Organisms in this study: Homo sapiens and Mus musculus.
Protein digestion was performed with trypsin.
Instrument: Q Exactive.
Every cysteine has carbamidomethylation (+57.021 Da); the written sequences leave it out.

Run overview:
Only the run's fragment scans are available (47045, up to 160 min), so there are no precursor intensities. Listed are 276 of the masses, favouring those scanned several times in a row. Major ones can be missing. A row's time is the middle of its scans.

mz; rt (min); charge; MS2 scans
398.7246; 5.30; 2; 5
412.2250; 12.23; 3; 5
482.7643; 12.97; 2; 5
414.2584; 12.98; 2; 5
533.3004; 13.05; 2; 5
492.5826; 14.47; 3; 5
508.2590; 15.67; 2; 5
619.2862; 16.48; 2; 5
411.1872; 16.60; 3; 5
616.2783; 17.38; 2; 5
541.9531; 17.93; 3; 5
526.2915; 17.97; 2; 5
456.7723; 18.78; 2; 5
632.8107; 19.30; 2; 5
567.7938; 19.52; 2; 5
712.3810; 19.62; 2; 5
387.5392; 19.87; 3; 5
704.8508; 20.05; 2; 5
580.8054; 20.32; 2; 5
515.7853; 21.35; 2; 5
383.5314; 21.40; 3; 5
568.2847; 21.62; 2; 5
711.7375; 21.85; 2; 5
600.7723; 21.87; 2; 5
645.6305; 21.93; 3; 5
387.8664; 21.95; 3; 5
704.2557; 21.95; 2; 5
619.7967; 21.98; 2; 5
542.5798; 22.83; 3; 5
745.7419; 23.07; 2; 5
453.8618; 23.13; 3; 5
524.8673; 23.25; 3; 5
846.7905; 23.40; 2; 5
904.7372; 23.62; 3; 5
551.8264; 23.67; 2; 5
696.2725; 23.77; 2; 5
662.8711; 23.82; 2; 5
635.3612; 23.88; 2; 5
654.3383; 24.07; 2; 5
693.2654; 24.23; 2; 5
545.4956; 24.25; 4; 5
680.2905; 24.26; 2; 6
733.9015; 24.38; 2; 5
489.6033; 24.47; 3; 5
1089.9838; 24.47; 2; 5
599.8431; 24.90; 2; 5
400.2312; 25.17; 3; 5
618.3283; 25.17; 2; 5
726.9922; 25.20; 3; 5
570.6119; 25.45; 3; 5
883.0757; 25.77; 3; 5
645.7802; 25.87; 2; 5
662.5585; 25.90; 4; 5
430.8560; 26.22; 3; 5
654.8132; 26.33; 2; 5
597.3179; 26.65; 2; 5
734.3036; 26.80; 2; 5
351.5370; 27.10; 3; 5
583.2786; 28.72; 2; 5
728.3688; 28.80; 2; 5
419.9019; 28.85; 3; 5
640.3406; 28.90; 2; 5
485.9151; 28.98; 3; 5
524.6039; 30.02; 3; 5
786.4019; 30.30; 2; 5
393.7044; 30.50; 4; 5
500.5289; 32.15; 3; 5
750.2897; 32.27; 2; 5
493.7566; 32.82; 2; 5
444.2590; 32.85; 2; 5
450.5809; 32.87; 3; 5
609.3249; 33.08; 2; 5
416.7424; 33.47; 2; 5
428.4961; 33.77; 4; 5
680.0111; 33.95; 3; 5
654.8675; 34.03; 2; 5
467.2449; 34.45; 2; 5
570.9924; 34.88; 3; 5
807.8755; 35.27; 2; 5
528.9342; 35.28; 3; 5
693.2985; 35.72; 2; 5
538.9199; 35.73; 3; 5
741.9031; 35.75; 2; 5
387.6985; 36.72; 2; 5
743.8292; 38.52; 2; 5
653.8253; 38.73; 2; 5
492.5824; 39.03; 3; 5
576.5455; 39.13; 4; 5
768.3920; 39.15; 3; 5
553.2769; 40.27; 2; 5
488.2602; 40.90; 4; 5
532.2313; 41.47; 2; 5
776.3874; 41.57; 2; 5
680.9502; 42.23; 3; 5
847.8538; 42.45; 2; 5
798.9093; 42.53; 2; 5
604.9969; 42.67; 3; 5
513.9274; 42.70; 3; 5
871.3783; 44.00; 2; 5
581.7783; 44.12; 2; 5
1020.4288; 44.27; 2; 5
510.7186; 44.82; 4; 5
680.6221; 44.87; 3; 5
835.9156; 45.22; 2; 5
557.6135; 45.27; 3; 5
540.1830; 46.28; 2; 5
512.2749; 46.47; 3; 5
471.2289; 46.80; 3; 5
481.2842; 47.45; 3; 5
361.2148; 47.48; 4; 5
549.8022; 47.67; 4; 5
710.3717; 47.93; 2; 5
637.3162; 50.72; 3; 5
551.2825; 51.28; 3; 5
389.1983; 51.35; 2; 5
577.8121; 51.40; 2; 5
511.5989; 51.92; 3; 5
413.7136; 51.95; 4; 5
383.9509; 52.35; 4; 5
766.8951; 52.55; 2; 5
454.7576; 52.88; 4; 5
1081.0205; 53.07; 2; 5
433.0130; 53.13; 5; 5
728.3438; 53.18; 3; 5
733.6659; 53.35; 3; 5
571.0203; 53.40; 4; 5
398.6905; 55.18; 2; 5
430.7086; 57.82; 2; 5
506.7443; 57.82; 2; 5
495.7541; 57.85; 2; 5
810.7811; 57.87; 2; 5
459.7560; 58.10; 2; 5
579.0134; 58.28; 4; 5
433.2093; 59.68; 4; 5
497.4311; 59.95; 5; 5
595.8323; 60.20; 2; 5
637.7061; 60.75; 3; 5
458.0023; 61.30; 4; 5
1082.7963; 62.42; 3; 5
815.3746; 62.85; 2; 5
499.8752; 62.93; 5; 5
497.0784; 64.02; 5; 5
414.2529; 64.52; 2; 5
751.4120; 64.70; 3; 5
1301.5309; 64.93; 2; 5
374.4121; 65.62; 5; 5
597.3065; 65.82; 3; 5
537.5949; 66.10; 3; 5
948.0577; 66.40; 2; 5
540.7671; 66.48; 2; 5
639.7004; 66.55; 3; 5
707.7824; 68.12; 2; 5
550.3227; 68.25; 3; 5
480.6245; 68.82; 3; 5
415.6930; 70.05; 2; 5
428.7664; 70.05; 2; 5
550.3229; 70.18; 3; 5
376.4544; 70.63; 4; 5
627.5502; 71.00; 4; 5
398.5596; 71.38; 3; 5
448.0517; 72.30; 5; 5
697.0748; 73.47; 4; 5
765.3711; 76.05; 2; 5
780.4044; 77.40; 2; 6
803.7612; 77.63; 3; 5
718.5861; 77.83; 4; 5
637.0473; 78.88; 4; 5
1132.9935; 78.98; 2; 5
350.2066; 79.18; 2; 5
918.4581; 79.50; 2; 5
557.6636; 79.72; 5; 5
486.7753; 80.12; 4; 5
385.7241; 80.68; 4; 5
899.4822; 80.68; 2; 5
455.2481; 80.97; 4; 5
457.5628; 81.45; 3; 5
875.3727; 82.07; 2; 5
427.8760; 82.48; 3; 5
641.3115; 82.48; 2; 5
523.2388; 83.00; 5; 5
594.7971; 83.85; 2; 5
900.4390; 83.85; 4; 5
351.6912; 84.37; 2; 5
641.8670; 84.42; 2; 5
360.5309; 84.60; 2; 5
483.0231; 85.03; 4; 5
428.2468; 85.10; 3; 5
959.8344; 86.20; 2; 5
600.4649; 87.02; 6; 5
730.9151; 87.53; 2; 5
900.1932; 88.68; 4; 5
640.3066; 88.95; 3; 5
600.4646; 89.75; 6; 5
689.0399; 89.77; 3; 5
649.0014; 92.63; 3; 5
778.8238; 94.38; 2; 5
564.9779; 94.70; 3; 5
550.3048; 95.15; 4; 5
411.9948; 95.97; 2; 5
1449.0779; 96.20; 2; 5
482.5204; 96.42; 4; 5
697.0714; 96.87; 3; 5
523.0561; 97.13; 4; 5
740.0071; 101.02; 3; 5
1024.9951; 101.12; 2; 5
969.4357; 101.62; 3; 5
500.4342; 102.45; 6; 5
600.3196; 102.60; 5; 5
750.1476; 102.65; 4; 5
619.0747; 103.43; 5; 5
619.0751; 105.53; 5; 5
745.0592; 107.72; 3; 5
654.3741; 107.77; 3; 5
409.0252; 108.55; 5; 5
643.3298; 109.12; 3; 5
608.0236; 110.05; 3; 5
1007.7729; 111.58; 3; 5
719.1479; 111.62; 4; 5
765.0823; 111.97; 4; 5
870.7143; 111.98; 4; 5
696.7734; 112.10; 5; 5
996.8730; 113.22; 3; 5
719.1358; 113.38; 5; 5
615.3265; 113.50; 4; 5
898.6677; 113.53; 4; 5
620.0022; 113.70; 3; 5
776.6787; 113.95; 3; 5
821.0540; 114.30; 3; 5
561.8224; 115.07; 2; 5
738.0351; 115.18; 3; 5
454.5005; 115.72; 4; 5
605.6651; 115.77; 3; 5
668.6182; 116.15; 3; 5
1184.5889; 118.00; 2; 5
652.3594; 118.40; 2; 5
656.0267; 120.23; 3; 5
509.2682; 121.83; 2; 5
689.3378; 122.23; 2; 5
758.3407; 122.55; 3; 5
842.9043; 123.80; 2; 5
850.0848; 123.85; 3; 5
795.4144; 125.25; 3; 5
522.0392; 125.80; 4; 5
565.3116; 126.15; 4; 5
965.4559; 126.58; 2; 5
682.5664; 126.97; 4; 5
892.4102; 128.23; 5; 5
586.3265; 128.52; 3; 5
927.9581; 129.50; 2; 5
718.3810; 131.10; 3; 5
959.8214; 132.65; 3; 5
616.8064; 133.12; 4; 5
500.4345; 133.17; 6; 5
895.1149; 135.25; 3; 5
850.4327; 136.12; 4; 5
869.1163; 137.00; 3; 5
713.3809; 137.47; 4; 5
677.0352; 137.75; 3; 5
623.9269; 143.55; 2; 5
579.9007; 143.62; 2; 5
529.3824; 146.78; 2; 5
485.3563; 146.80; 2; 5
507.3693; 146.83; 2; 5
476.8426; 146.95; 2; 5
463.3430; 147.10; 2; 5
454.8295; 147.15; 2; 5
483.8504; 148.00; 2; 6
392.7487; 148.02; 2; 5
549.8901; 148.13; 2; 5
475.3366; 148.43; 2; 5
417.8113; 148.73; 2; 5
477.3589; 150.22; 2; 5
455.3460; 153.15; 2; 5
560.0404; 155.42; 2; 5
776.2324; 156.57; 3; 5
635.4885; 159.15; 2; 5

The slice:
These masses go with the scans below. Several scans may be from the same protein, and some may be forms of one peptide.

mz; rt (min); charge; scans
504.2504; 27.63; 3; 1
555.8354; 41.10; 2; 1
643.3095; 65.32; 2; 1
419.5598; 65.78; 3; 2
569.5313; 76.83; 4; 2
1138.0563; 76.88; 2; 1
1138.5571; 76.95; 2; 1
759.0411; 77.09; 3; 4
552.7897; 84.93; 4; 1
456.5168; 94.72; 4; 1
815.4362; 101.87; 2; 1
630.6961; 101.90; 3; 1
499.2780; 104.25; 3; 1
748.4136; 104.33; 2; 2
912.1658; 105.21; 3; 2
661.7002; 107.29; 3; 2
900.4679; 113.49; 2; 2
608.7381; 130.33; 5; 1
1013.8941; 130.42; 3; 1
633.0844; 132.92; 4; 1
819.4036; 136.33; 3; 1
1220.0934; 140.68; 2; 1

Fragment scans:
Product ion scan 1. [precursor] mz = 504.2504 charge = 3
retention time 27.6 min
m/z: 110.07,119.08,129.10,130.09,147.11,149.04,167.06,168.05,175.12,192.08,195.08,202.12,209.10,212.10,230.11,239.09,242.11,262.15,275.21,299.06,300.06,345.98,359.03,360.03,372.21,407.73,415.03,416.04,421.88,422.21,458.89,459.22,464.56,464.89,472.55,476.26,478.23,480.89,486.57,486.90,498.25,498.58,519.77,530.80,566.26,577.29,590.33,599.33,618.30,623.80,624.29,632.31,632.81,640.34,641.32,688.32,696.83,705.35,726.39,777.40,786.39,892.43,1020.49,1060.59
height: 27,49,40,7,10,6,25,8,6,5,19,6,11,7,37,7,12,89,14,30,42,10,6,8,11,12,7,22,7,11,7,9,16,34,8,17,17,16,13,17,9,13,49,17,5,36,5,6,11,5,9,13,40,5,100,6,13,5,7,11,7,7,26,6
Fragment matches: 110.07 (immonium H) | 175.12 (y1) | 202.12 (a2) | 209.10 (int HA) | 212.10 (b2-H2O) | 230.11 (b2) | 262.15 (y2) | 372.21 (y6++) | 407.73 (y7++) | 476.26 (y8++) | 498.25 (parent-H2O+++) | 498.58 (parent-NH3+++) | 519.77 (y9++) | 577.29 (y10++) | 632.31 (y11-H2O++) | 632.81 (y11-NH3++) | 641.32 (y11++) | 696.83 (y12-NH3++) | 705.35 (y12++) | 726.39 (y6-NH3)
Best match: TQQDSHAPLRDSR
ID confidence: almost certain, 99%
Protein: ATP-dependent RNA helicase DHX30 (DHX30, Q7L2E3)

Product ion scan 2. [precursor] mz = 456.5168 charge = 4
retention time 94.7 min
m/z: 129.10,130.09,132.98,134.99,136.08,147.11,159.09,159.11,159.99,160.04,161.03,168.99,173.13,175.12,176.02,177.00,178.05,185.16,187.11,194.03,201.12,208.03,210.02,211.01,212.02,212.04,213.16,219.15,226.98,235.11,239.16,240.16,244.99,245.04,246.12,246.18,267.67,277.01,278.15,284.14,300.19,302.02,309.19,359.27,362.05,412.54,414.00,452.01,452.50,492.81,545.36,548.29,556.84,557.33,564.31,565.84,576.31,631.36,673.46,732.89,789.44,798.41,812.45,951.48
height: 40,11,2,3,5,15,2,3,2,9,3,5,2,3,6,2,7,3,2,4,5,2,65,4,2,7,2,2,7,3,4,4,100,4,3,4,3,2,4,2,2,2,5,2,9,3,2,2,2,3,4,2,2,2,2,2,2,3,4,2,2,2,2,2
Fragment matches: 129.10 (y1-H2O) | 130.09 (y1-NH3) | 136.08 (immonium Y) | 147.11 (y1) | 246.18 (y2) | 359.27 (y3) | 452.01 (parent-H2O++++) | 492.81 (y9-NH3++) | 545.36 (y5) | 556.84 (y10-H2O++) | 557.33 (y10-NH3++) | 565.84 (y10++) | 631.36 (y11++) | 673.46 (y6) | 732.89 (b13++) | 789.44 (b14++) | 812.45 (y14++)
Best match: AKKYAMEQSIKSVLVK
ID confidence: almost certain, 99%
Protein: Poly(U)-binding-splicing factor PUF60 (PUF60, Q9UHX1)

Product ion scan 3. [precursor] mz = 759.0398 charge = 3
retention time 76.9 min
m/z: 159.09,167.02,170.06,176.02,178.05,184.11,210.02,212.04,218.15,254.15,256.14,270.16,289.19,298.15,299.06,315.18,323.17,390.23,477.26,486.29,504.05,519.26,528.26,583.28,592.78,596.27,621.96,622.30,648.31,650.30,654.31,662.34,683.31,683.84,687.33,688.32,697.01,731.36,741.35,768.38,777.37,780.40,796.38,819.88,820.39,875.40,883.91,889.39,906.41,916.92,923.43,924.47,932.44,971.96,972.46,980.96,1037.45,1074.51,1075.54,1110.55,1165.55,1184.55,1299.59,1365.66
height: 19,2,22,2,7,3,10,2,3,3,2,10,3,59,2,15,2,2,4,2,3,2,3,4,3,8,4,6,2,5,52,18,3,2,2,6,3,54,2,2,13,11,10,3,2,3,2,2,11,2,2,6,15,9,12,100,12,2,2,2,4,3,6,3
Fragment matches: 159.09 (immonium W) | 218.15 (y2) | 289.19 (y3) | 298.15 (b2-NH3) | 315.18 (b2) | 323.17 (int PPQ) | 390.23 (y4) | 477.26 (y5) | 583.28 (y11++) | 596.27 (int PPQGTD) | 621.96 (y18+++) | 622.30 (y18+++ isotope) | 654.31 (y19+++) | 662.34 (y7) | 697.01 (y20+++) | 741.35 (b13-NH3++) | 777.37 (y8) | 819.88 (y16++) | 875.40 (y17-NH3++) | 883.91 (y17++) | 889.39 (y9-NH3) | 906.41 (y9) | 923.43 (y18-H2O++) | 932.44 (y18++) | 971.96 (y19-H2O++) | 972.46 (y19-NH3++) | 980.96 (y19++) | 1037.45 (y10) | 1110.55 (b10) | 1165.55 (y11) | 1365.66 (y13)
Best match: WKPPQGTDSIKMEN(deam)GQSTAAK
ID confidence: almost certain, 99%
Protein: Poly(U)-binding-splicing factor PUF60 (PUF60, Q9UHX1)

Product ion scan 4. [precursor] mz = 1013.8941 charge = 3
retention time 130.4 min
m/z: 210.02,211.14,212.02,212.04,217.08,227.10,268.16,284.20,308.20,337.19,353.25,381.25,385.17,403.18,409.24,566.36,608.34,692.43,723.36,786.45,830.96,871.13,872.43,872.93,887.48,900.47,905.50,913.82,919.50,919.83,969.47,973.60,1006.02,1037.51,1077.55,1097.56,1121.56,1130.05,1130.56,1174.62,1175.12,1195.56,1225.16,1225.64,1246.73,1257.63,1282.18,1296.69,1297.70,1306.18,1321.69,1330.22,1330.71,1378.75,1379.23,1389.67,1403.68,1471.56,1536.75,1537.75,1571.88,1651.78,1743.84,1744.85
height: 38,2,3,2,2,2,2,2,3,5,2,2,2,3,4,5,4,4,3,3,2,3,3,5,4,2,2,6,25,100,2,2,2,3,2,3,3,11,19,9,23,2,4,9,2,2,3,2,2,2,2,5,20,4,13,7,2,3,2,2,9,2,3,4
Fragment matches: 284.20 (b3) | 353.25 (a4) | 381.25 (b4) | 692.43 (b7) | 969.47 (y8) | 1097.56 (y9) | 1174.62 (y20++) | 1175.12 (y20++ isotope) | 1225.16 (y21++) | 1225.64 (y10) | 1296.69 (y11) | 1297.70 (y11 isotope) | 1321.69 (y23-NH3++) | 1330.22 (y23++) | 1378.75 (y24++)
Best match: LGLPPLTPEQQEALQKAKKYAMEQSIK
ID confidence: highly likely, 90%
Protein: Poly(U)-binding-splicing factor PUF60 (PUF60, Q9UHX1)

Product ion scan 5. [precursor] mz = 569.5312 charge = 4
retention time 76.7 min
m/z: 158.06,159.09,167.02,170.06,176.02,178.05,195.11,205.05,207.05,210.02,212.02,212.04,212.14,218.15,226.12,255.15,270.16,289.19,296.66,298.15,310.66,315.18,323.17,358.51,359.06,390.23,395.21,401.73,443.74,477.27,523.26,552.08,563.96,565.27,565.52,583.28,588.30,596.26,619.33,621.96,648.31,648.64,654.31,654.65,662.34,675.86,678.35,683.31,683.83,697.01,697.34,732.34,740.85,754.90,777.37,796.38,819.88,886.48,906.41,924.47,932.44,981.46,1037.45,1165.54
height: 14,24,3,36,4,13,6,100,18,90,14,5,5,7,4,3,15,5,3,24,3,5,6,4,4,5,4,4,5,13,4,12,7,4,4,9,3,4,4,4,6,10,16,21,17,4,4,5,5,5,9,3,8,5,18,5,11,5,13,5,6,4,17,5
The same neutral mass as scan 3, at another charge and at about the same time. The peaks in common include scan 3's y10, y11, y11++, y16++, y18++, y18+++, y19+++ and y20+++.
Fragment matches: 159.09 (immonium W) | 218.15 (y2) | 255.15 (b4++) | 289.19 (y3) | 298.15 (b2-NH3) | 310.66 (b5-NH3++) | 315.18 (b2) | 323.17 (int PPQ) | 390.23 (y4) | 395.21 (b3-NH3) | 477.27 (y5) | 565.27 (parent-NH3++++) | 565.52 (parent-NH3++++ isotope) | 583.28 (y11++) | 588.30 (y6-NH3) | 596.26 (int PPQGTD) | 619.33 (b5-H2O) | 621.96 (y18+++) | 654.31 (y19+++) | 654.65 (y19+++ isotope) | 662.34 (y7) | 697.01 (y20+++) | 697.34 (y20+++ isotope) | 732.34 (y14-NH3++) | 740.85 (y14++) | 777.37 (y8) | 819.88 (y16++) | 906.41 (y9) | 932.44 (y18++) | 1037.45 (y10) | 1165.54 (y11)
Best match: WKPPQGTDSIKMEN(deam)GQSTAAK
ID confidence: almost certain, 99%
Protein: Poly(U)-binding-splicing factor PUF60 (PUF60, Q9UHX1)

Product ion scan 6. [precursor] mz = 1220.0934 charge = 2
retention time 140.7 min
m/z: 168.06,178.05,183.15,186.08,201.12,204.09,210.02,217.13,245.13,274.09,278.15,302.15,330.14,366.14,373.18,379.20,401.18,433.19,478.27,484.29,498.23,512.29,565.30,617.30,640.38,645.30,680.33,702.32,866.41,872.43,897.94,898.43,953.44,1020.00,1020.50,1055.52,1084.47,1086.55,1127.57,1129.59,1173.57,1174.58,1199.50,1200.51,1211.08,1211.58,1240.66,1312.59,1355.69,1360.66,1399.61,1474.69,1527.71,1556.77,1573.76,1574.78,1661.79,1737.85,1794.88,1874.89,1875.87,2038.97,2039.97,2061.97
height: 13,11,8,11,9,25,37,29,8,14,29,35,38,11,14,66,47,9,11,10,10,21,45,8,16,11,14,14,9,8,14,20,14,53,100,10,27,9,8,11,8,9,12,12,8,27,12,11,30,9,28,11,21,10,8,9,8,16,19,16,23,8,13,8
Fragment matches: 201.12 (int SI) | 217.13 (int PF-CO) | 245.13 (int PF) | 278.15 (y2) | 302.15 (a3) | 330.14 (b3) | 373.18 (a4) | 379.20 (y3) | 401.18 (b4) | 478.27 (y4) | 498.23 (b5) | 512.29 (int PFGPI) | 565.30 (y5) | 617.30 (a6) | 640.38 (int PFGPIK) | 645.30 (b6) | 680.33 (y6) | 702.32 (b7) | 866.41 (y7) | 897.94 (y16++) | 953.44 (y8) | 1020.00 (y18++) | 1020.50 (y18++ isotope) | 1055.52 (y19++) | 1084.47 (y9) | 1127.57 (b11) | 1199.50 (y10) | 1200.51 (y10 isotope) | 1211.08 (parent-H2O++) | 1211.58 (parent-NH3++) | 1240.66 (b12) | 1312.59 (y11) | 1355.69 (b13) | 1399.61 (y12) | 1527.71 (y13) | 1573.76 (b15) | 1574.78 (b15 isotope) | 1737.85 (y15) | 1794.88 (y16) | 1874.89 (b17) | 2038.97 (y18) | 2039.97 (y18 isotope)
Best match: (pyro)-QAFAPFGPIKSIDMSWDSVTMK
ID confidence: almost certain, 99%
Protein: Poly(U)-binding-splicing factor PUF60 (PUF60, Q9UHX1)

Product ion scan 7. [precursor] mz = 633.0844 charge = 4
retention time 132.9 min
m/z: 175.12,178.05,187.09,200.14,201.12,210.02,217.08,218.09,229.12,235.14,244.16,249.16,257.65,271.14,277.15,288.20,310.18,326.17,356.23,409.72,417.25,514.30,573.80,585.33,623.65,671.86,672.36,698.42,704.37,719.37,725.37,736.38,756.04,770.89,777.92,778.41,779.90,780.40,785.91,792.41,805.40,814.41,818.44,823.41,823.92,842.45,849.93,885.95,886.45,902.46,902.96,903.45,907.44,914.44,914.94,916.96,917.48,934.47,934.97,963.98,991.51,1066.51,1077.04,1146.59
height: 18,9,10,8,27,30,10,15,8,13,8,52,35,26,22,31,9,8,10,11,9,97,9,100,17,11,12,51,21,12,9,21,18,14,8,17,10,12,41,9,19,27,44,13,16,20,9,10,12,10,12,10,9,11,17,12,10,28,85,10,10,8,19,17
Fragment matches: 175.12 (y1) | 257.65 (y4++) | 288.20 (y2) | 310.18 (b5++) | 326.17 (int PVE) | 417.25 (y3) | 514.30 (y4) | 573.80 (b9++) | 585.33 (y5) | 671.86 (b11++) | 672.36 (b11++ isotope) | 698.42 (y6) | 736.38 (b12++) | 770.89 (b13-H2O++) | 779.90 (b13++) | 780.40 (b13++ isotope) | 814.41 (b14-H2O++) | 823.41 (b14++) | 823.92 (b14++ isotope) | 907.44 (b15-H2O++) | 1146.59 (b9)
Best match: KIETFLNHYPVESSWIAPELR
ID confidence: almost certain, 99%
Protein: ATP-dependent RNA helicase DHX30 (DHX30, Q7L2E3)

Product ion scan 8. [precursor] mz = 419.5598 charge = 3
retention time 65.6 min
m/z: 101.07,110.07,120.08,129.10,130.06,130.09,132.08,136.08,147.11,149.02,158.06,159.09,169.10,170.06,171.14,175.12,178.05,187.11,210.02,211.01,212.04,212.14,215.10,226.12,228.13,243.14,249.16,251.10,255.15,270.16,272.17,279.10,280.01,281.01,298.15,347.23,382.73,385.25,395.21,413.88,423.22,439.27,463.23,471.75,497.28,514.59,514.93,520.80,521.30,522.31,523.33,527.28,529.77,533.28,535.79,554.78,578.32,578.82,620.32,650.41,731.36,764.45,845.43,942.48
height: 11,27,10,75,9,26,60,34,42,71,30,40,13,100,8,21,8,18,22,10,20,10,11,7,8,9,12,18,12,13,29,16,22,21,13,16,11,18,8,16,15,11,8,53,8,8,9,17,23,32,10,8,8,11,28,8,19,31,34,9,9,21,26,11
Against scan 3, this peptide measures about 1018.44 Da lighter. Shifted by that mass, divided by the ion's charge: scan 3's y11 to 147.11 (y1 here), y13 to 347.23 (y3 here), y18++ to 423.22 (y8++ here), y19++ to 471.75 (y9++ here).
Fragment matches: 101.07 (immonium Q) | 129.10 (y1-H2O) | 130.09 (y1-NH3) | 147.11 (y1) | 159.09 (immonium W) | 255.15 (b4++) | 298.15 (b2-NH3) | 347.23 (y3) | 395.21 (b3-NH3) | 413.88 (parent-NH3+++) | 423.22 (y8++) | 463.23 (y9-NH3++) | 471.75 (y9++) | 527.28 (y10-NH3++) | 535.79 (y10++) | 620.32 (y6) | 731.36 (y7-NH3) | 845.43 (y8) | 942.48 (y9)
Best match: WKPPQGTDSIK
ID confidence: almost certain, 99%
Protein: Poly(U)-binding-splicing factor PUF60 (PUF60, Q9UHX1)

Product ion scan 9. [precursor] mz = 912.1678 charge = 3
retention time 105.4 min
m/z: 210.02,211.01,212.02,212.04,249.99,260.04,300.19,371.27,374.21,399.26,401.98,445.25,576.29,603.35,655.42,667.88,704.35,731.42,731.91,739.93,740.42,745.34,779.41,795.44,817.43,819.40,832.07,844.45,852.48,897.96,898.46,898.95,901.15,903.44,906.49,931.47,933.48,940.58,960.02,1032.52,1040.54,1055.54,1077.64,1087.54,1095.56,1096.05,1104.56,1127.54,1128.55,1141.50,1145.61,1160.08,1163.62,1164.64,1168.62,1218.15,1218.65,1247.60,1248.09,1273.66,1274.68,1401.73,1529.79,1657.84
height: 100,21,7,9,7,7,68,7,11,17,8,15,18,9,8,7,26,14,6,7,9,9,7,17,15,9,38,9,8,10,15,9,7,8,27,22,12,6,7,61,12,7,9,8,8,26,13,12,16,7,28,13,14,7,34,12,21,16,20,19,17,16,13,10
Fragment matches: 300.19 (b3) | 371.27 (a4) | 374.21 (y3) | 399.26 (b4) | 445.25 (y4) | 576.29 (y5) | 603.35 (b11++) | 655.42 (b6) | 704.35 (y6) | 731.42 (b13++) | 795.44 (b14++) | 817.43 (y7) | 897.96 (y15++) | 898.46 (y15++ isotope) | 906.49 (parent-NH3+++) | 931.47 (y8) | 933.48 (y16++) | 940.58 (b9) | 1032.52 (y9) | 1040.54 (y18++) | 1077.64 (b10) | 1095.56 (y19-H2O++) | 1096.05 (y19-NH3++) | 1104.56 (y19++) | 1145.61 (y10) | 1160.08 (y20-NH3++) | 1168.62 (y20++) | 1218.15 (y21++) | 1218.65 (y21++ isotope) | 1273.66 (y11) | 1274.68 (y22++) | 1401.73 (y12) | 1529.79 (y13) | 1657.84 (y14)
Best match: SVLVKQTIAHQQQQLTNLQMAAQR
ID confidence: almost certain, 99%
Protein: a variant or close relative of Poly(U)-binding-splicing factor PUF60 (PUF60, Q9UHX1)

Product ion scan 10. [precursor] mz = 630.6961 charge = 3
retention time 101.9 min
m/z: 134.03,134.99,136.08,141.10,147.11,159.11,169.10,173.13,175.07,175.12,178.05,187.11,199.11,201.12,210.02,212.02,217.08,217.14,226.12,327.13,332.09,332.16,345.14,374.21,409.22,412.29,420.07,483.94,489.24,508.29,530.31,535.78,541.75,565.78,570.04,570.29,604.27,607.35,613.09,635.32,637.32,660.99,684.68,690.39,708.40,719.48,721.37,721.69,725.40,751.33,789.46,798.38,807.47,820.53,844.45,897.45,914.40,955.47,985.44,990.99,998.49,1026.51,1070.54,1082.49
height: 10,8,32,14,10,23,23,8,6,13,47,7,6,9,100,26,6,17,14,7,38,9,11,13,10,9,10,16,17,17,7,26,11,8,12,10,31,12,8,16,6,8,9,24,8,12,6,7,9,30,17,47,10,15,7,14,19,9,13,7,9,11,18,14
Fragment matches: 141.10 (b3-H2O++) | 147.11 (y1) | 412.29 (b4) | 535.78 (y9++) | 719.48 (b7) | 820.53 (b8) | 844.45 (y7) | 955.47 (y8-H2O) | 1070.54 (y9)
Best match: KLGLPPLTPEQQEALQK
ID confidence: about even, 60%
Runners-up: another sequence or form [about even, 40%]
Protein: Poly(U)-binding-splicing factor PUF60 (PUF60, Q9UHX1), if the peptide is right

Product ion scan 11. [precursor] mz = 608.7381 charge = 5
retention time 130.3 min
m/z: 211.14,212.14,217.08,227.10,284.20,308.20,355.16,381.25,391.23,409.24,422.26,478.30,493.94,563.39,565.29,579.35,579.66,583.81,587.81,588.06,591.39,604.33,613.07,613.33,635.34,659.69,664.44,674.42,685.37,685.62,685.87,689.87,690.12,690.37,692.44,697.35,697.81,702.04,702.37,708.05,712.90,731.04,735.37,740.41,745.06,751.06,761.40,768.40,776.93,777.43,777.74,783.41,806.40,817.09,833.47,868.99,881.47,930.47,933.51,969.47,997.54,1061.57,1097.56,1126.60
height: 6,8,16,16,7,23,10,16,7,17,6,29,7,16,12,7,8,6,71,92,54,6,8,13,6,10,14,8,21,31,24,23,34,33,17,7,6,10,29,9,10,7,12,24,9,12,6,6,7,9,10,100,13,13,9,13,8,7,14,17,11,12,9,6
The same neutral mass as scan 4, in a different charge state and at about the same time. Recurring here: that scan's b3, b4, b7, y8 and y9.
Fragment matches: 284.20 (b3) | 308.20 (int LPP) | 355.16 (int PEQ) | 381.25 (b4) | 409.24 (int PPLT) | 478.30 (b5) | 563.39 (a6) | 579.66 (y15+++) | 591.39 (b6) | 604.33 (y5) | 613.33 (y10++) | 635.34 (int PPLTPE) | 664.44 (a7) | 674.42 (b7-H2O) | 692.44 (b7) | 708.05 (y18+++) | 712.90 (y12++) | 735.37 (y6) | 751.06 (y19+++) | 776.93 (y13++) | 777.43 (y13++ isotope) | 783.41 (y20+++) | 806.40 (y7) | 817.09 (y21+++) | 833.47 (y14++) | 868.99 (y15++) | 933.51 (y16++) | 969.47 (y8) | 997.54 (y17++) | 1061.57 (y18++) | 1097.56 (y9)
Best match: LGLPPLTPEQQEALQKAKKYAMEQSIK
ID confidence: almost certain, 99%
Protein: Poly(U)-binding-splicing factor PUF60 (PUF60, Q9UHX1)

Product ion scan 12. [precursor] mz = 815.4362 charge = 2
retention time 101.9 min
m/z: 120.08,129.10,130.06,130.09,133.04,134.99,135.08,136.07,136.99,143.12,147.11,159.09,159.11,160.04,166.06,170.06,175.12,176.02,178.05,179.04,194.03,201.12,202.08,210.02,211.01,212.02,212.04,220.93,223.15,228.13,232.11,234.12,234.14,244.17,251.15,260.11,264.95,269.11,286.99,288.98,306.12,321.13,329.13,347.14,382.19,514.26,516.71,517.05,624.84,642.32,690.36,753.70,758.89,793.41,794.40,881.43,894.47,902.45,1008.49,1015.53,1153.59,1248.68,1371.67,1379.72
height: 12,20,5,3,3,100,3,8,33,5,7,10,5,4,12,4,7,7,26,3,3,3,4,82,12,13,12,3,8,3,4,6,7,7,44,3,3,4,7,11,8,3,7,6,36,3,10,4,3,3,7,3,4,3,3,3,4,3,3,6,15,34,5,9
Fragment matches: 120.08 (immonium F) | 129.10 (y1-H2O) | 130.09 (y1-NH3) | 147.11 (y1) | 223.15 (a2) | 234.14 (y2) | 251.15 (b2) | 382.19 (b3) | 624.84 (y11++) | 642.32 (b11++) | 690.36 (y12++) | 758.89 (y13++) | 1248.68 (y11) | 1379.72 (y12)
Best match: IHMPEKTAVEFLSK
ID confidence: highly likely, 90%
Protein: ATP-dependent RNA helicase DHX30 (DHX30, Q7L2E3)

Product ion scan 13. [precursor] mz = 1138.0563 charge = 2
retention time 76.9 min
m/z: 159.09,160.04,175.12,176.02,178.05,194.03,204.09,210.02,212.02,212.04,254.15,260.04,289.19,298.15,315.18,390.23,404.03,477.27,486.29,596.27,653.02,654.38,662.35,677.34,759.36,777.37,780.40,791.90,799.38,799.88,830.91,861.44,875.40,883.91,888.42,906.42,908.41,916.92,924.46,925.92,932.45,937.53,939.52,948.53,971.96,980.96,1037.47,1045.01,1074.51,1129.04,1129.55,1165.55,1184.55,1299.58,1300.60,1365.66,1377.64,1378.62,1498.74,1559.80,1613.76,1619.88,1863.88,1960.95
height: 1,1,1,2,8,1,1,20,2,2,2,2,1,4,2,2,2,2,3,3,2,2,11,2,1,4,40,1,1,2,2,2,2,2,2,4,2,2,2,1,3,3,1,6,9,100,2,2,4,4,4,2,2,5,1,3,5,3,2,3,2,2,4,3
The same neutral mass as scan 3, in a different charge state and at about the same time. The peaks in common include scan 3's y8, y9, y10, y11, y13, y17++, y18++ and y19++.
Fragment matches: 159.09 (immonium W) | 289.19 (y3) | 298.15 (b2-NH3) | 315.18 (b2) | 390.23 (y4) | 477.27 (y5) | 596.27 (int PPQGTD) | 662.35 (y7) | 677.34 (b6-NH3) | 759.36 (y8-H2O) | 777.37 (y8) | 875.40 (y17-NH3++) | 883.91 (y17++) | 906.42 (y9) | 932.45 (y18++) | 971.96 (y19-H2O++) | 980.96 (y19++) | 1037.47 (y10) | 1045.01 (y20++) | 1129.04 (parent-H2O++) | 1129.55 (parent-NH3++) | 1165.55 (y11) | 1365.66 (y13) | 1498.74 (b13) | 1613.76 (b14) | 1863.88 (y18) | 1960.95 (y19)
Best match: WKPPQGTDSIKMEN(deam)GQSTAAK
ID confidence: almost certain, 99%
Protein: Poly(U)-binding-splicing factor PUF60 (PUF60, Q9UHX1)

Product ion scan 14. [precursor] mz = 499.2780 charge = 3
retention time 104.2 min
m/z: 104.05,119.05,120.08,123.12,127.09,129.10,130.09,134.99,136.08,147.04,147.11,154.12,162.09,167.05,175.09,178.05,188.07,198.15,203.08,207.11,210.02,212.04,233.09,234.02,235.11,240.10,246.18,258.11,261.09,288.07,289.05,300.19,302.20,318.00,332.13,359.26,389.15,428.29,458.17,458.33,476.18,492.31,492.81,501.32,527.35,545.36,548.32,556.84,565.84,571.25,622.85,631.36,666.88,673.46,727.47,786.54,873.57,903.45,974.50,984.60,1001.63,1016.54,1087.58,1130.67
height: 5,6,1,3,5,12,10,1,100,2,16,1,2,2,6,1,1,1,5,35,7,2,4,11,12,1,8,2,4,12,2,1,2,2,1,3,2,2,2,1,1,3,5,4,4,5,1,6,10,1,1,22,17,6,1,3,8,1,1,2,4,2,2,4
Against scan 2, this peptide measures about 327.23 Da lighter. Shared peaks include scan 2's y1, y2, y3, y5, y6, y10++ and y11++.
Fragment matches: 104.05 (immonium M) | 129.10 (y1-H2O) | 130.09 (y1-NH3) | 136.08 (immonium Y) | 147.11 (y1) | 175.09 (int AM-CO) | 203.08 (int AM) | 207.11 (a2) | 233.09 (int ME-CO) | 235.11 (b2) | 240.10 (int EQ-H2O) | 246.18 (y2) | 258.11 (int EQ) | 261.09 (int ME) | 300.19 (int SVL) | 332.13 (int AME) | 359.26 (y3) | 389.15 (int MEQ) | 428.29 (y8-H2O++) | 458.33 (y4) | 476.18 (int MEQS) | 492.31 (y9-H2O++) | 492.81 (y9-NH3++) | 501.32 (y9++) | 527.35 (y5-H2O) | 545.36 (y5) | 556.84 (y10-H2O++) | 565.84 (y10++) | 622.85 (y11-NH3++) | 631.36 (y11++) | 666.88 (y12++) | 673.46 (y6) | 786.54 (y7) | 873.57 (y8) | 984.60 (y9-NH3) | 1001.63 (y9) | 1130.67 (y10)
Best match: YAMEQSIKSVLVK
ID confidence: almost certain, 99%
Protein: Poly(U)-binding-splicing factor PUF60 (PUF60, Q9UHX1)

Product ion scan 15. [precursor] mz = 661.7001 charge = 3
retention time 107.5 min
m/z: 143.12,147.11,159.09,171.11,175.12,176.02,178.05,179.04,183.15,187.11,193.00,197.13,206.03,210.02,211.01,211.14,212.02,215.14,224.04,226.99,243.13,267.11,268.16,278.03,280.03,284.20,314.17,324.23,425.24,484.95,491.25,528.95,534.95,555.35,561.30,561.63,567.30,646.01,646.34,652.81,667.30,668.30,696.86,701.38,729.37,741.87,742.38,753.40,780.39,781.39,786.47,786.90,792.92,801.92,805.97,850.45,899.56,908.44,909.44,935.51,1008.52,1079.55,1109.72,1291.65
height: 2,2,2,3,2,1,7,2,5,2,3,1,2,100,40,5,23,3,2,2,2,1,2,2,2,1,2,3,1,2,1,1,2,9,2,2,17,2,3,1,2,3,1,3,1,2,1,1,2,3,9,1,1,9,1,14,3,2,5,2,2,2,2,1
Fragment matches: 143.12 (a2) | 147.11 (y1) | 171.11 (b2) | 284.20 (b3) | 567.30 (y15+++) | 696.86 (y12++) | 753.40 (y13++) | 792.92 (y14-H2O++) | 801.92 (y14++) | 850.45 (y15++) | 935.51 (y17++) | 1291.65 (y11)
Best match: LGLPPLTPEQQEALQKAK and a sodium ion in place of a proton (+21.982 Da), position not fixed by the fragments
ID confidence: about even, 40%
Runners-up: another sequence or form [about even, 60%]
Protein: Poly(U)-binding-splicing factor PUF60 (PUF60, Q9UHX1), if the peptide is right

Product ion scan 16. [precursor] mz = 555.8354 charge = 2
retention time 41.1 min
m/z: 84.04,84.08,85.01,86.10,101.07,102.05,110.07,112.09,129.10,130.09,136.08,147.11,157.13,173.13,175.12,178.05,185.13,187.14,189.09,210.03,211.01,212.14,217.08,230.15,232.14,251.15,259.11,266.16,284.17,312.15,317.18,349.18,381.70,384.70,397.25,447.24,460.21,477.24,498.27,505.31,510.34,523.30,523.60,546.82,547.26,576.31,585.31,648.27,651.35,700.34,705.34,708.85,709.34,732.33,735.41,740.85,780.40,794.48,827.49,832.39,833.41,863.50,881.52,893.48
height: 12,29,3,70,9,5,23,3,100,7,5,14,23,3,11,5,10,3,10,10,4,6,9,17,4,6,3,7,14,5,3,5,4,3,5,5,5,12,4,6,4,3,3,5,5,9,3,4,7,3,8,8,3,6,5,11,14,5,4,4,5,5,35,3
Fragment matches: 84.08 (immonium K-NH3) | 86.10 (immonium L/I) | 110.07 (immonium H) | 129.10 (y1-H2O) | 130.09 (y1-NH3) | 147.11 (y1) | 212.14 (b2-H2O) | 230.15 (b2) | 259.11 (int SGN) | 266.16 (y2-H2O) | 284.17 (y2) | 317.18 (b3) | 397.25 (y3) | 505.31 (y9++) | 510.34 (y4) | 546.82 (parent-H2O++) | 794.48 (y7) | 827.49 (b8) | 863.50 (y8-H2O) | 881.52 (y8)
Best match: TKSGNILLHK
ID confidence: almost certain, 99%
Protein: ATP-dependent RNA helicase DHX30 (DHX30, Q7L2E3)
Probably mixed in: ALSRQEM(ox)QEVQSSR, charge 3, m/z 555.61; its peaks: 175.12 (y1) | 185.13 (b2) | 349.18 (y3) | 477.24 (y4) | 576.31 (y5) | 705.34 (y6) | 832.39 (b7) | 833.41 (y7)

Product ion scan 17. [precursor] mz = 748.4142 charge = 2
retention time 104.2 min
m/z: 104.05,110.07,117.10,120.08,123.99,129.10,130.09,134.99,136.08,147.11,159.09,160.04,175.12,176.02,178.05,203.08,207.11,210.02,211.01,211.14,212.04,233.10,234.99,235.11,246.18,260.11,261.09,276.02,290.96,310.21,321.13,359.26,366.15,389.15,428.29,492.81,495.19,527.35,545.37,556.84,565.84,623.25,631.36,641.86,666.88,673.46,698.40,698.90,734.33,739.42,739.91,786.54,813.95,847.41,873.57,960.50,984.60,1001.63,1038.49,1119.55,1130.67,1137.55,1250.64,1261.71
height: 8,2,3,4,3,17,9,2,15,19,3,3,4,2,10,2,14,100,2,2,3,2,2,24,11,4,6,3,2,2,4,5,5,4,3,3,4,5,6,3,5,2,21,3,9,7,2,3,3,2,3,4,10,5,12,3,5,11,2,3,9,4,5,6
Same neutral mass as scan 14, in a different charge state and at about the same time. The peaks in common include scan 14's y6, y7, y8, y9, y10, y10++, y11++ and y12++.
Fragment matches: 104.05 (immonium M) | 129.10 (y1-H2O) | 130.09 (y1-NH3) | 136.08 (immonium Y) | 147.11 (y1) | 203.08 (int AM) | 207.11 (a2) | 233.10 (int ME-CO) | 235.11 (b2) | 246.18 (y2) | 261.09 (int ME) | 359.26 (y3) | 366.15 (b3) | 389.15 (int MEQ) | 428.29 (y8-H2O++) | 492.81 (y9-NH3++) | 495.19 (b4) | 527.35 (y5-H2O) | 545.37 (y5) | 556.84 (y10-H2O++) | 565.84 (y10++) | 623.25 (b5) | 631.36 (y11++) | 666.88 (y12++) | 673.46 (y6) | 786.54 (y7) | 873.57 (y8) | 984.60 (y9-NH3) | 1001.63 (y9) | 1038.49 (b9) | 1119.55 (b10-H2O) | 1130.67 (y10) | 1137.55 (b10) | 1250.64 (b11) | 1261.71 (y11)
Best match: YAMEQSIKSVLVK
ID confidence: almost certain, 99%
Protein: Poly(U)-binding-splicing factor PUF60 (PUF60, Q9UHX1)

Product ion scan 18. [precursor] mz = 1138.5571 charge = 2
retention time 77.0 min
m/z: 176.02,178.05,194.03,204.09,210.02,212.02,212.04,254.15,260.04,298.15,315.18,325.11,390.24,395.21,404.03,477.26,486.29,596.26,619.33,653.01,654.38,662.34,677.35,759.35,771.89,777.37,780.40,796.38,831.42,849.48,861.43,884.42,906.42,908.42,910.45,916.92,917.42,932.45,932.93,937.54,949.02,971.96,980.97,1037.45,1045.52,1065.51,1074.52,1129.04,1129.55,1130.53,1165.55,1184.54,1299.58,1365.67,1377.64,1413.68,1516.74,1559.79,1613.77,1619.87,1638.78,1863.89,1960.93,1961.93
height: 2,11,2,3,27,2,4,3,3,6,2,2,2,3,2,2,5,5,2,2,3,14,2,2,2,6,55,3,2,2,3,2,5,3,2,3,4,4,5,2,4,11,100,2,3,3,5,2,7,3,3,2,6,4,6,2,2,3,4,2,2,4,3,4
Fragment matches: 298.15 (b2-NH3) | 315.18 (b2) | 390.24 (y4) | 395.21 (b3-NH3) | 477.26 (y5) | 596.26 (int PPQGTD) | 619.33 (b5-H2O) | 662.34 (y7) | 677.35 (b6-NH3) | 759.35 (y8-H2O) | 777.37 (y8) | 906.42 (y9) | 910.45 (b8) | 932.45 (y18++) | 971.96 (y19-H2O++) | 980.97 (y19++) | 1037.45 (y10) | 1129.04 (parent-H2O++) | 1129.55 (parent-NH3++) | 1165.55 (y11) | 1365.67 (y13) | 1613.77 (b14) | 1638.78 (y16) | 1863.89 (y18) | 1960.93 (y19) | 1961.93 (y19 isotope)
Best match: WKPPQGTDSIKMEN(deam)GQSTAAK as its M+1 isotope
ID confidence: more likely than not, 75%
Runners-up: another sequence or form [less likely, 25%]
Protein: Poly(U)-binding-splicing factor PUF60 (PUF60, Q9UHX1), if the peptide is right

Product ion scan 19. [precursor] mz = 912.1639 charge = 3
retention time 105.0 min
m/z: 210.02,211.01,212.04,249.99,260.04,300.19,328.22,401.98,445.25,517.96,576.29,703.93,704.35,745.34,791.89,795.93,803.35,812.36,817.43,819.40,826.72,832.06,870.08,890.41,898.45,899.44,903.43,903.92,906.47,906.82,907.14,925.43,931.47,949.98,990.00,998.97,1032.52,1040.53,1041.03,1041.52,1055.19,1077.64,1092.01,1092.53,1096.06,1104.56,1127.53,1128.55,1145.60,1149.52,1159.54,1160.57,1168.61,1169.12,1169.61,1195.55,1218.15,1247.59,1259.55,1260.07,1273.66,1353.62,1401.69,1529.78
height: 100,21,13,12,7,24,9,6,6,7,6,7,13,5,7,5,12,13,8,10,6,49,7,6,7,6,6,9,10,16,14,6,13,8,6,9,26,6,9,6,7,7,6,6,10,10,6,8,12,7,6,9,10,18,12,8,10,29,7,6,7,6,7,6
The same precursor as scan 9 and at about the same time. Shared peaks include that scan's y9, y10, y11, y13, y18++, y19++, y20++ and y21++.
Fragment matches: 300.19 (b3) | 445.25 (y4) | 576.29 (y5) | 704.35 (y6) | 817.43 (y7) | 931.47 (y8) | 990.00 (y17++) | 1032.52 (y9) | 1040.53 (y18++) | 1041.03 (y18++ isotope) | 1077.64 (b10) | 1096.06 (y19-NH3++) | 1104.56 (y19++) | 1145.60 (y10) | 1168.61 (y20++) | 1218.15 (y21++) | 1273.66 (y11) | 1529.78 (y13)
Best match: SVLVKQTIAHQQQQLTNLQMAAQR
ID confidence: almost certain, 99%
Protein: a variant or close relative of Poly(U)-binding-splicing factor PUF60 (PUF60, Q9UHX1)

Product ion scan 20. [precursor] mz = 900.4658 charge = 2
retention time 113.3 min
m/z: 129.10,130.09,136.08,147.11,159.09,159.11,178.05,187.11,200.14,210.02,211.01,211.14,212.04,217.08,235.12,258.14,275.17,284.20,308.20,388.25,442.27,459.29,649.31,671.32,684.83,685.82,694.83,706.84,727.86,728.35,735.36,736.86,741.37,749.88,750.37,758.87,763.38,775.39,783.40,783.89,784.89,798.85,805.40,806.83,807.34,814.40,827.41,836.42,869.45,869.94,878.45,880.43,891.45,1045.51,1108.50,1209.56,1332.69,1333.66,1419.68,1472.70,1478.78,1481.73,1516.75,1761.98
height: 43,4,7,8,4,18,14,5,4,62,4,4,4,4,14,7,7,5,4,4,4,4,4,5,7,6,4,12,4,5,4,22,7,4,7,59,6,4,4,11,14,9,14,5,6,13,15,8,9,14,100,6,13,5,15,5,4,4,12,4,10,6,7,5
Fragment matches: 129.10 (y1-H2O) | 130.09 (y1-NH3) | 147.11 (y1) | 258.14 (y2-NH3) | 275.17 (y2) | 284.20 (b3) | 308.20 (int LPP) | 388.25 (y3) | 442.27 (y4-NH3) | 459.29 (y4) | 749.88 (y13-H2O++) | 750.37 (y13-NH3++) | 758.87 (y13++) | 827.41 (y7-NH3) | 891.45 (parent-H2O++) | 1108.50 (y9) | 1209.56 (y10) | 1419.68 (y12) | 1516.75 (y13)
Best match: LGLPPLTPEQQEALQK plus a calcium ion in place of two protons (+37.947 Da), site not determined
ID confidence: highly likely, 90%
Protein: Poly(U)-binding-splicing factor PUF60 (PUF60, Q9UHX1)

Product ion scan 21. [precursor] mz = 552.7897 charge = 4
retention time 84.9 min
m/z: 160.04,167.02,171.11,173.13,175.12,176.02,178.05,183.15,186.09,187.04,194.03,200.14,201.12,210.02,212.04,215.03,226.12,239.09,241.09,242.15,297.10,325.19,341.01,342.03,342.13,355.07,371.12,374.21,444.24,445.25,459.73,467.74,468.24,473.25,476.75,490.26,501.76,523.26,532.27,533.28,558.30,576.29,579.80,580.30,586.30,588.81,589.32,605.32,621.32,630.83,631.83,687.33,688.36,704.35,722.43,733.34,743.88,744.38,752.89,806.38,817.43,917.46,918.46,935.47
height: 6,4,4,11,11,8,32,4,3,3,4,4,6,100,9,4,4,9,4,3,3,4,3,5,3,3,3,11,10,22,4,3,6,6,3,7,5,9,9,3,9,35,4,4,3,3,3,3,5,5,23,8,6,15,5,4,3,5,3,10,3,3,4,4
Relative to scan 19, the neutral mass is about 526.34 Da lighter. Recurring here: scan 19's y4, y5, y6 and y7.
Fragment matches: 175.12 (y1) | 325.19 (b3-H2O) | 374.21 (y3) | 445.25 (y4) | 459.73 (b8-NH3++) | 468.24 (b8++) | 523.26 (b9-H2O++) | 532.27 (b9++) | 533.28 (b5-H2O) | 576.29 (y5) | 579.80 (b10-H2O++) | 580.30 (b10-H2O++ isotope) | 588.81 (b10++) | 589.32 (b10++ isotope) | 704.35 (y6) | 743.88 (b13-H2O++) | 744.38 (b13-NH3++) | 752.89 (b13++) | 817.43 (y7) | 917.46 (b8-H2O) | 935.47 (b8)
Best match: QTIAHQQQQLTNLQMAAQR
ID confidence: almost certain, 99%
Protein: a variant or close relative of Poly(U)-binding-splicing factor PUF60 (PUF60, Q9UHX1)

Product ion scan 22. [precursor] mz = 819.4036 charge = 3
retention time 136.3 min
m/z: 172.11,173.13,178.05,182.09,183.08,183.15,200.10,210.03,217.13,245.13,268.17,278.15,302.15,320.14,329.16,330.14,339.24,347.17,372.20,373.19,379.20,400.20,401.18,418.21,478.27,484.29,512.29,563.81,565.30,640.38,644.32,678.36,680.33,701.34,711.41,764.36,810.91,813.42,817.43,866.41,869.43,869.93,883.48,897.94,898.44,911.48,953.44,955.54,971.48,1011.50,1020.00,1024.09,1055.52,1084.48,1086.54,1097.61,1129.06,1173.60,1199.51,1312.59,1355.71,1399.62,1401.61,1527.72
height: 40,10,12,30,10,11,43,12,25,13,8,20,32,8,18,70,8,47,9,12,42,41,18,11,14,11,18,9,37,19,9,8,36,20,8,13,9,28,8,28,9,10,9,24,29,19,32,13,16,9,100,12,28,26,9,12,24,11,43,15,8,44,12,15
Relative to scan 6, this peptide measures about 17.02 Da heavier. Shared peaks include scan 6's y9, y10, y11, y12, y13, y16++, y18++ and y19++.
Fragment matches: 172.11 (a2) | 182.09 (b2-H2O) | 183.08 (b2-NH3) | 200.10 (b2) | 217.13 (int PF-CO) | 245.13 (int PF) | 268.17 (int GPI) | 278.15 (y2) | 302.15 (int PFG) | 329.16 (b3-H2O) | 330.14 (b3-NH3) | 339.24 (int PIK) | 347.17 (b3) | 373.19 (int APFG) | 379.20 (y3) | 400.20 (b4-H2O) | 401.18 (b4-NH3) | 418.21 (b4) | 478.27 (y4) | 512.29 (int PFGPI) | 563.81 (b11-H2O++) | 565.30 (y5) | 640.38 (int PFGPIK) | 644.32 (b6-H2O) | 680.33 (y6) | 701.34 (b7-H2O) | 764.36 (y13++) | 866.41 (y7) | 869.43 (y15++) | 897.94 (y16++) | 898.44 (y16++ isotope) | 911.48 (b9-H2O) | 953.44 (y8) | 971.48 (y17++) | 1011.50 (y18-NH3++) | 1020.00 (y18++) | 1055.52 (y19++) | 1084.48 (y9) | 1129.06 (y20++) | 1199.51 (y10) | 1312.59 (y11) | 1355.71 (b13-NH3) | 1399.62 (y12) | 1527.72 (y13)
Best match: QAFAPFGPIKSIDMSWDSVTMK
ID confidence: almost certain, 99%
Protein: Poly(U)-binding-splicing factor PUF60 (PUF60, Q9UHX1)

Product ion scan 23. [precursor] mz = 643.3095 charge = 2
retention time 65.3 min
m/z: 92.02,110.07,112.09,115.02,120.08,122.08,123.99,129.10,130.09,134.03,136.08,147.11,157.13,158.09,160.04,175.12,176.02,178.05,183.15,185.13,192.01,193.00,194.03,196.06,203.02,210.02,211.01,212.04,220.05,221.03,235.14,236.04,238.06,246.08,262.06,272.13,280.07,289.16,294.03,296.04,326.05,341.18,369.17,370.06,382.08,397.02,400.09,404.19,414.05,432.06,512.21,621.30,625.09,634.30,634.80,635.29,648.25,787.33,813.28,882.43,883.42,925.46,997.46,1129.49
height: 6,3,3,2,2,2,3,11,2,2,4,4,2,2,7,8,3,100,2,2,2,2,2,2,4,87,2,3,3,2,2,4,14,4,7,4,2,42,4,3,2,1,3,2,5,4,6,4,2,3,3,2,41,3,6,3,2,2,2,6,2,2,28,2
Fragment matches: -
Best match: not identified

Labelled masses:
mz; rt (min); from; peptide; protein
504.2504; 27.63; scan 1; TQQDSHAPLRDSR; DHX30
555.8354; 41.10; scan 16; TKSGNILLHK; DHX30
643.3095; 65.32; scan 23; unknown; -
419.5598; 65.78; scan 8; WKPPQGTDSIK; PUF60
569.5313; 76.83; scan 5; WKPPQGTDSIKMEN(deam)GQSTAAK; PUF60
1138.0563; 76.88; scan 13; WKPPQGTDSIKMEN(deam)GQSTAAK; PUF60
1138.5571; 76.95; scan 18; WKPPQGTDSIKMEN(deam)GQSTAAK as its M+1 isotope (uncertain); PUF60, if the peptide is right
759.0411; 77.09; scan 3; WKPPQGTDSIKMEN(deam)GQSTAAK; PUF60
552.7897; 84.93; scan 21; QTIAHQQQQLTNLQMAAQR; a variant or close relative of PUF60
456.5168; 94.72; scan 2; AKKYAMEQSIKSVLVK; PUF60
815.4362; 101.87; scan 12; IHMPEKTAVEFLSK; DHX30
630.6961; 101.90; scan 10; KLGLPPLTPEQQEALQK (uncertain); PUF60, if the peptide is right
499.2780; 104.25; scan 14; YAMEQSIKSVLVK; PUF60
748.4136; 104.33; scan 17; YAMEQSIKSVLVK; PUF60
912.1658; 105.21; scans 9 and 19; SVLVKQTIAHQQQQLTNLQMAAQR; a variant or close relative of PUF60
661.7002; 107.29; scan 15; LGLPPLTPEQQEALQKAK plus a sodium ion in place of a proton (+21.982 Da), site not determined (only a guess); PUF60, if the peptide is right
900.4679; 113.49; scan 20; LGLPPLTPEQQEALQK + a calcium ion in place of two protons (+37.947 Da) (site open); PUF60
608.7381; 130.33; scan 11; LGLPPLTPEQQEALQKAKKYAMEQSIK; PUF60
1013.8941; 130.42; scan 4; LGLPPLTPEQQEALQKAKKYAMEQSIK; PUF60
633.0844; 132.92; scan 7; KIETFLNHYPVESSWIAPELR; DHX30
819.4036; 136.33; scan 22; QAFAPFGPIKSIDMSWDSVTMK; PUF60
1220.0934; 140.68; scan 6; (pyro)-QAFAPFGPIKSIDMSWDSVTMK; PUF60

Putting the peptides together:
- Scans 1, 7, 12 and 16: 4 peptides of ATP-dependent RNA helicase DHX30 (DHX30, Q7L2E3). These scans cover residues 211-223, 357-377, 825-838 and 1050-1059 of its 1194 residues.
- Scans 2, 3, 4, 5, 6, 8, 9, 11, 13, 14, 17, 19, 20, 21 and 22: 9 peptides of Poly(U)-binding-splicing factor PUF60 (PUF60, Q9UHX1) or of its close relatives. Scans 10, 15 and 18 may belong here too.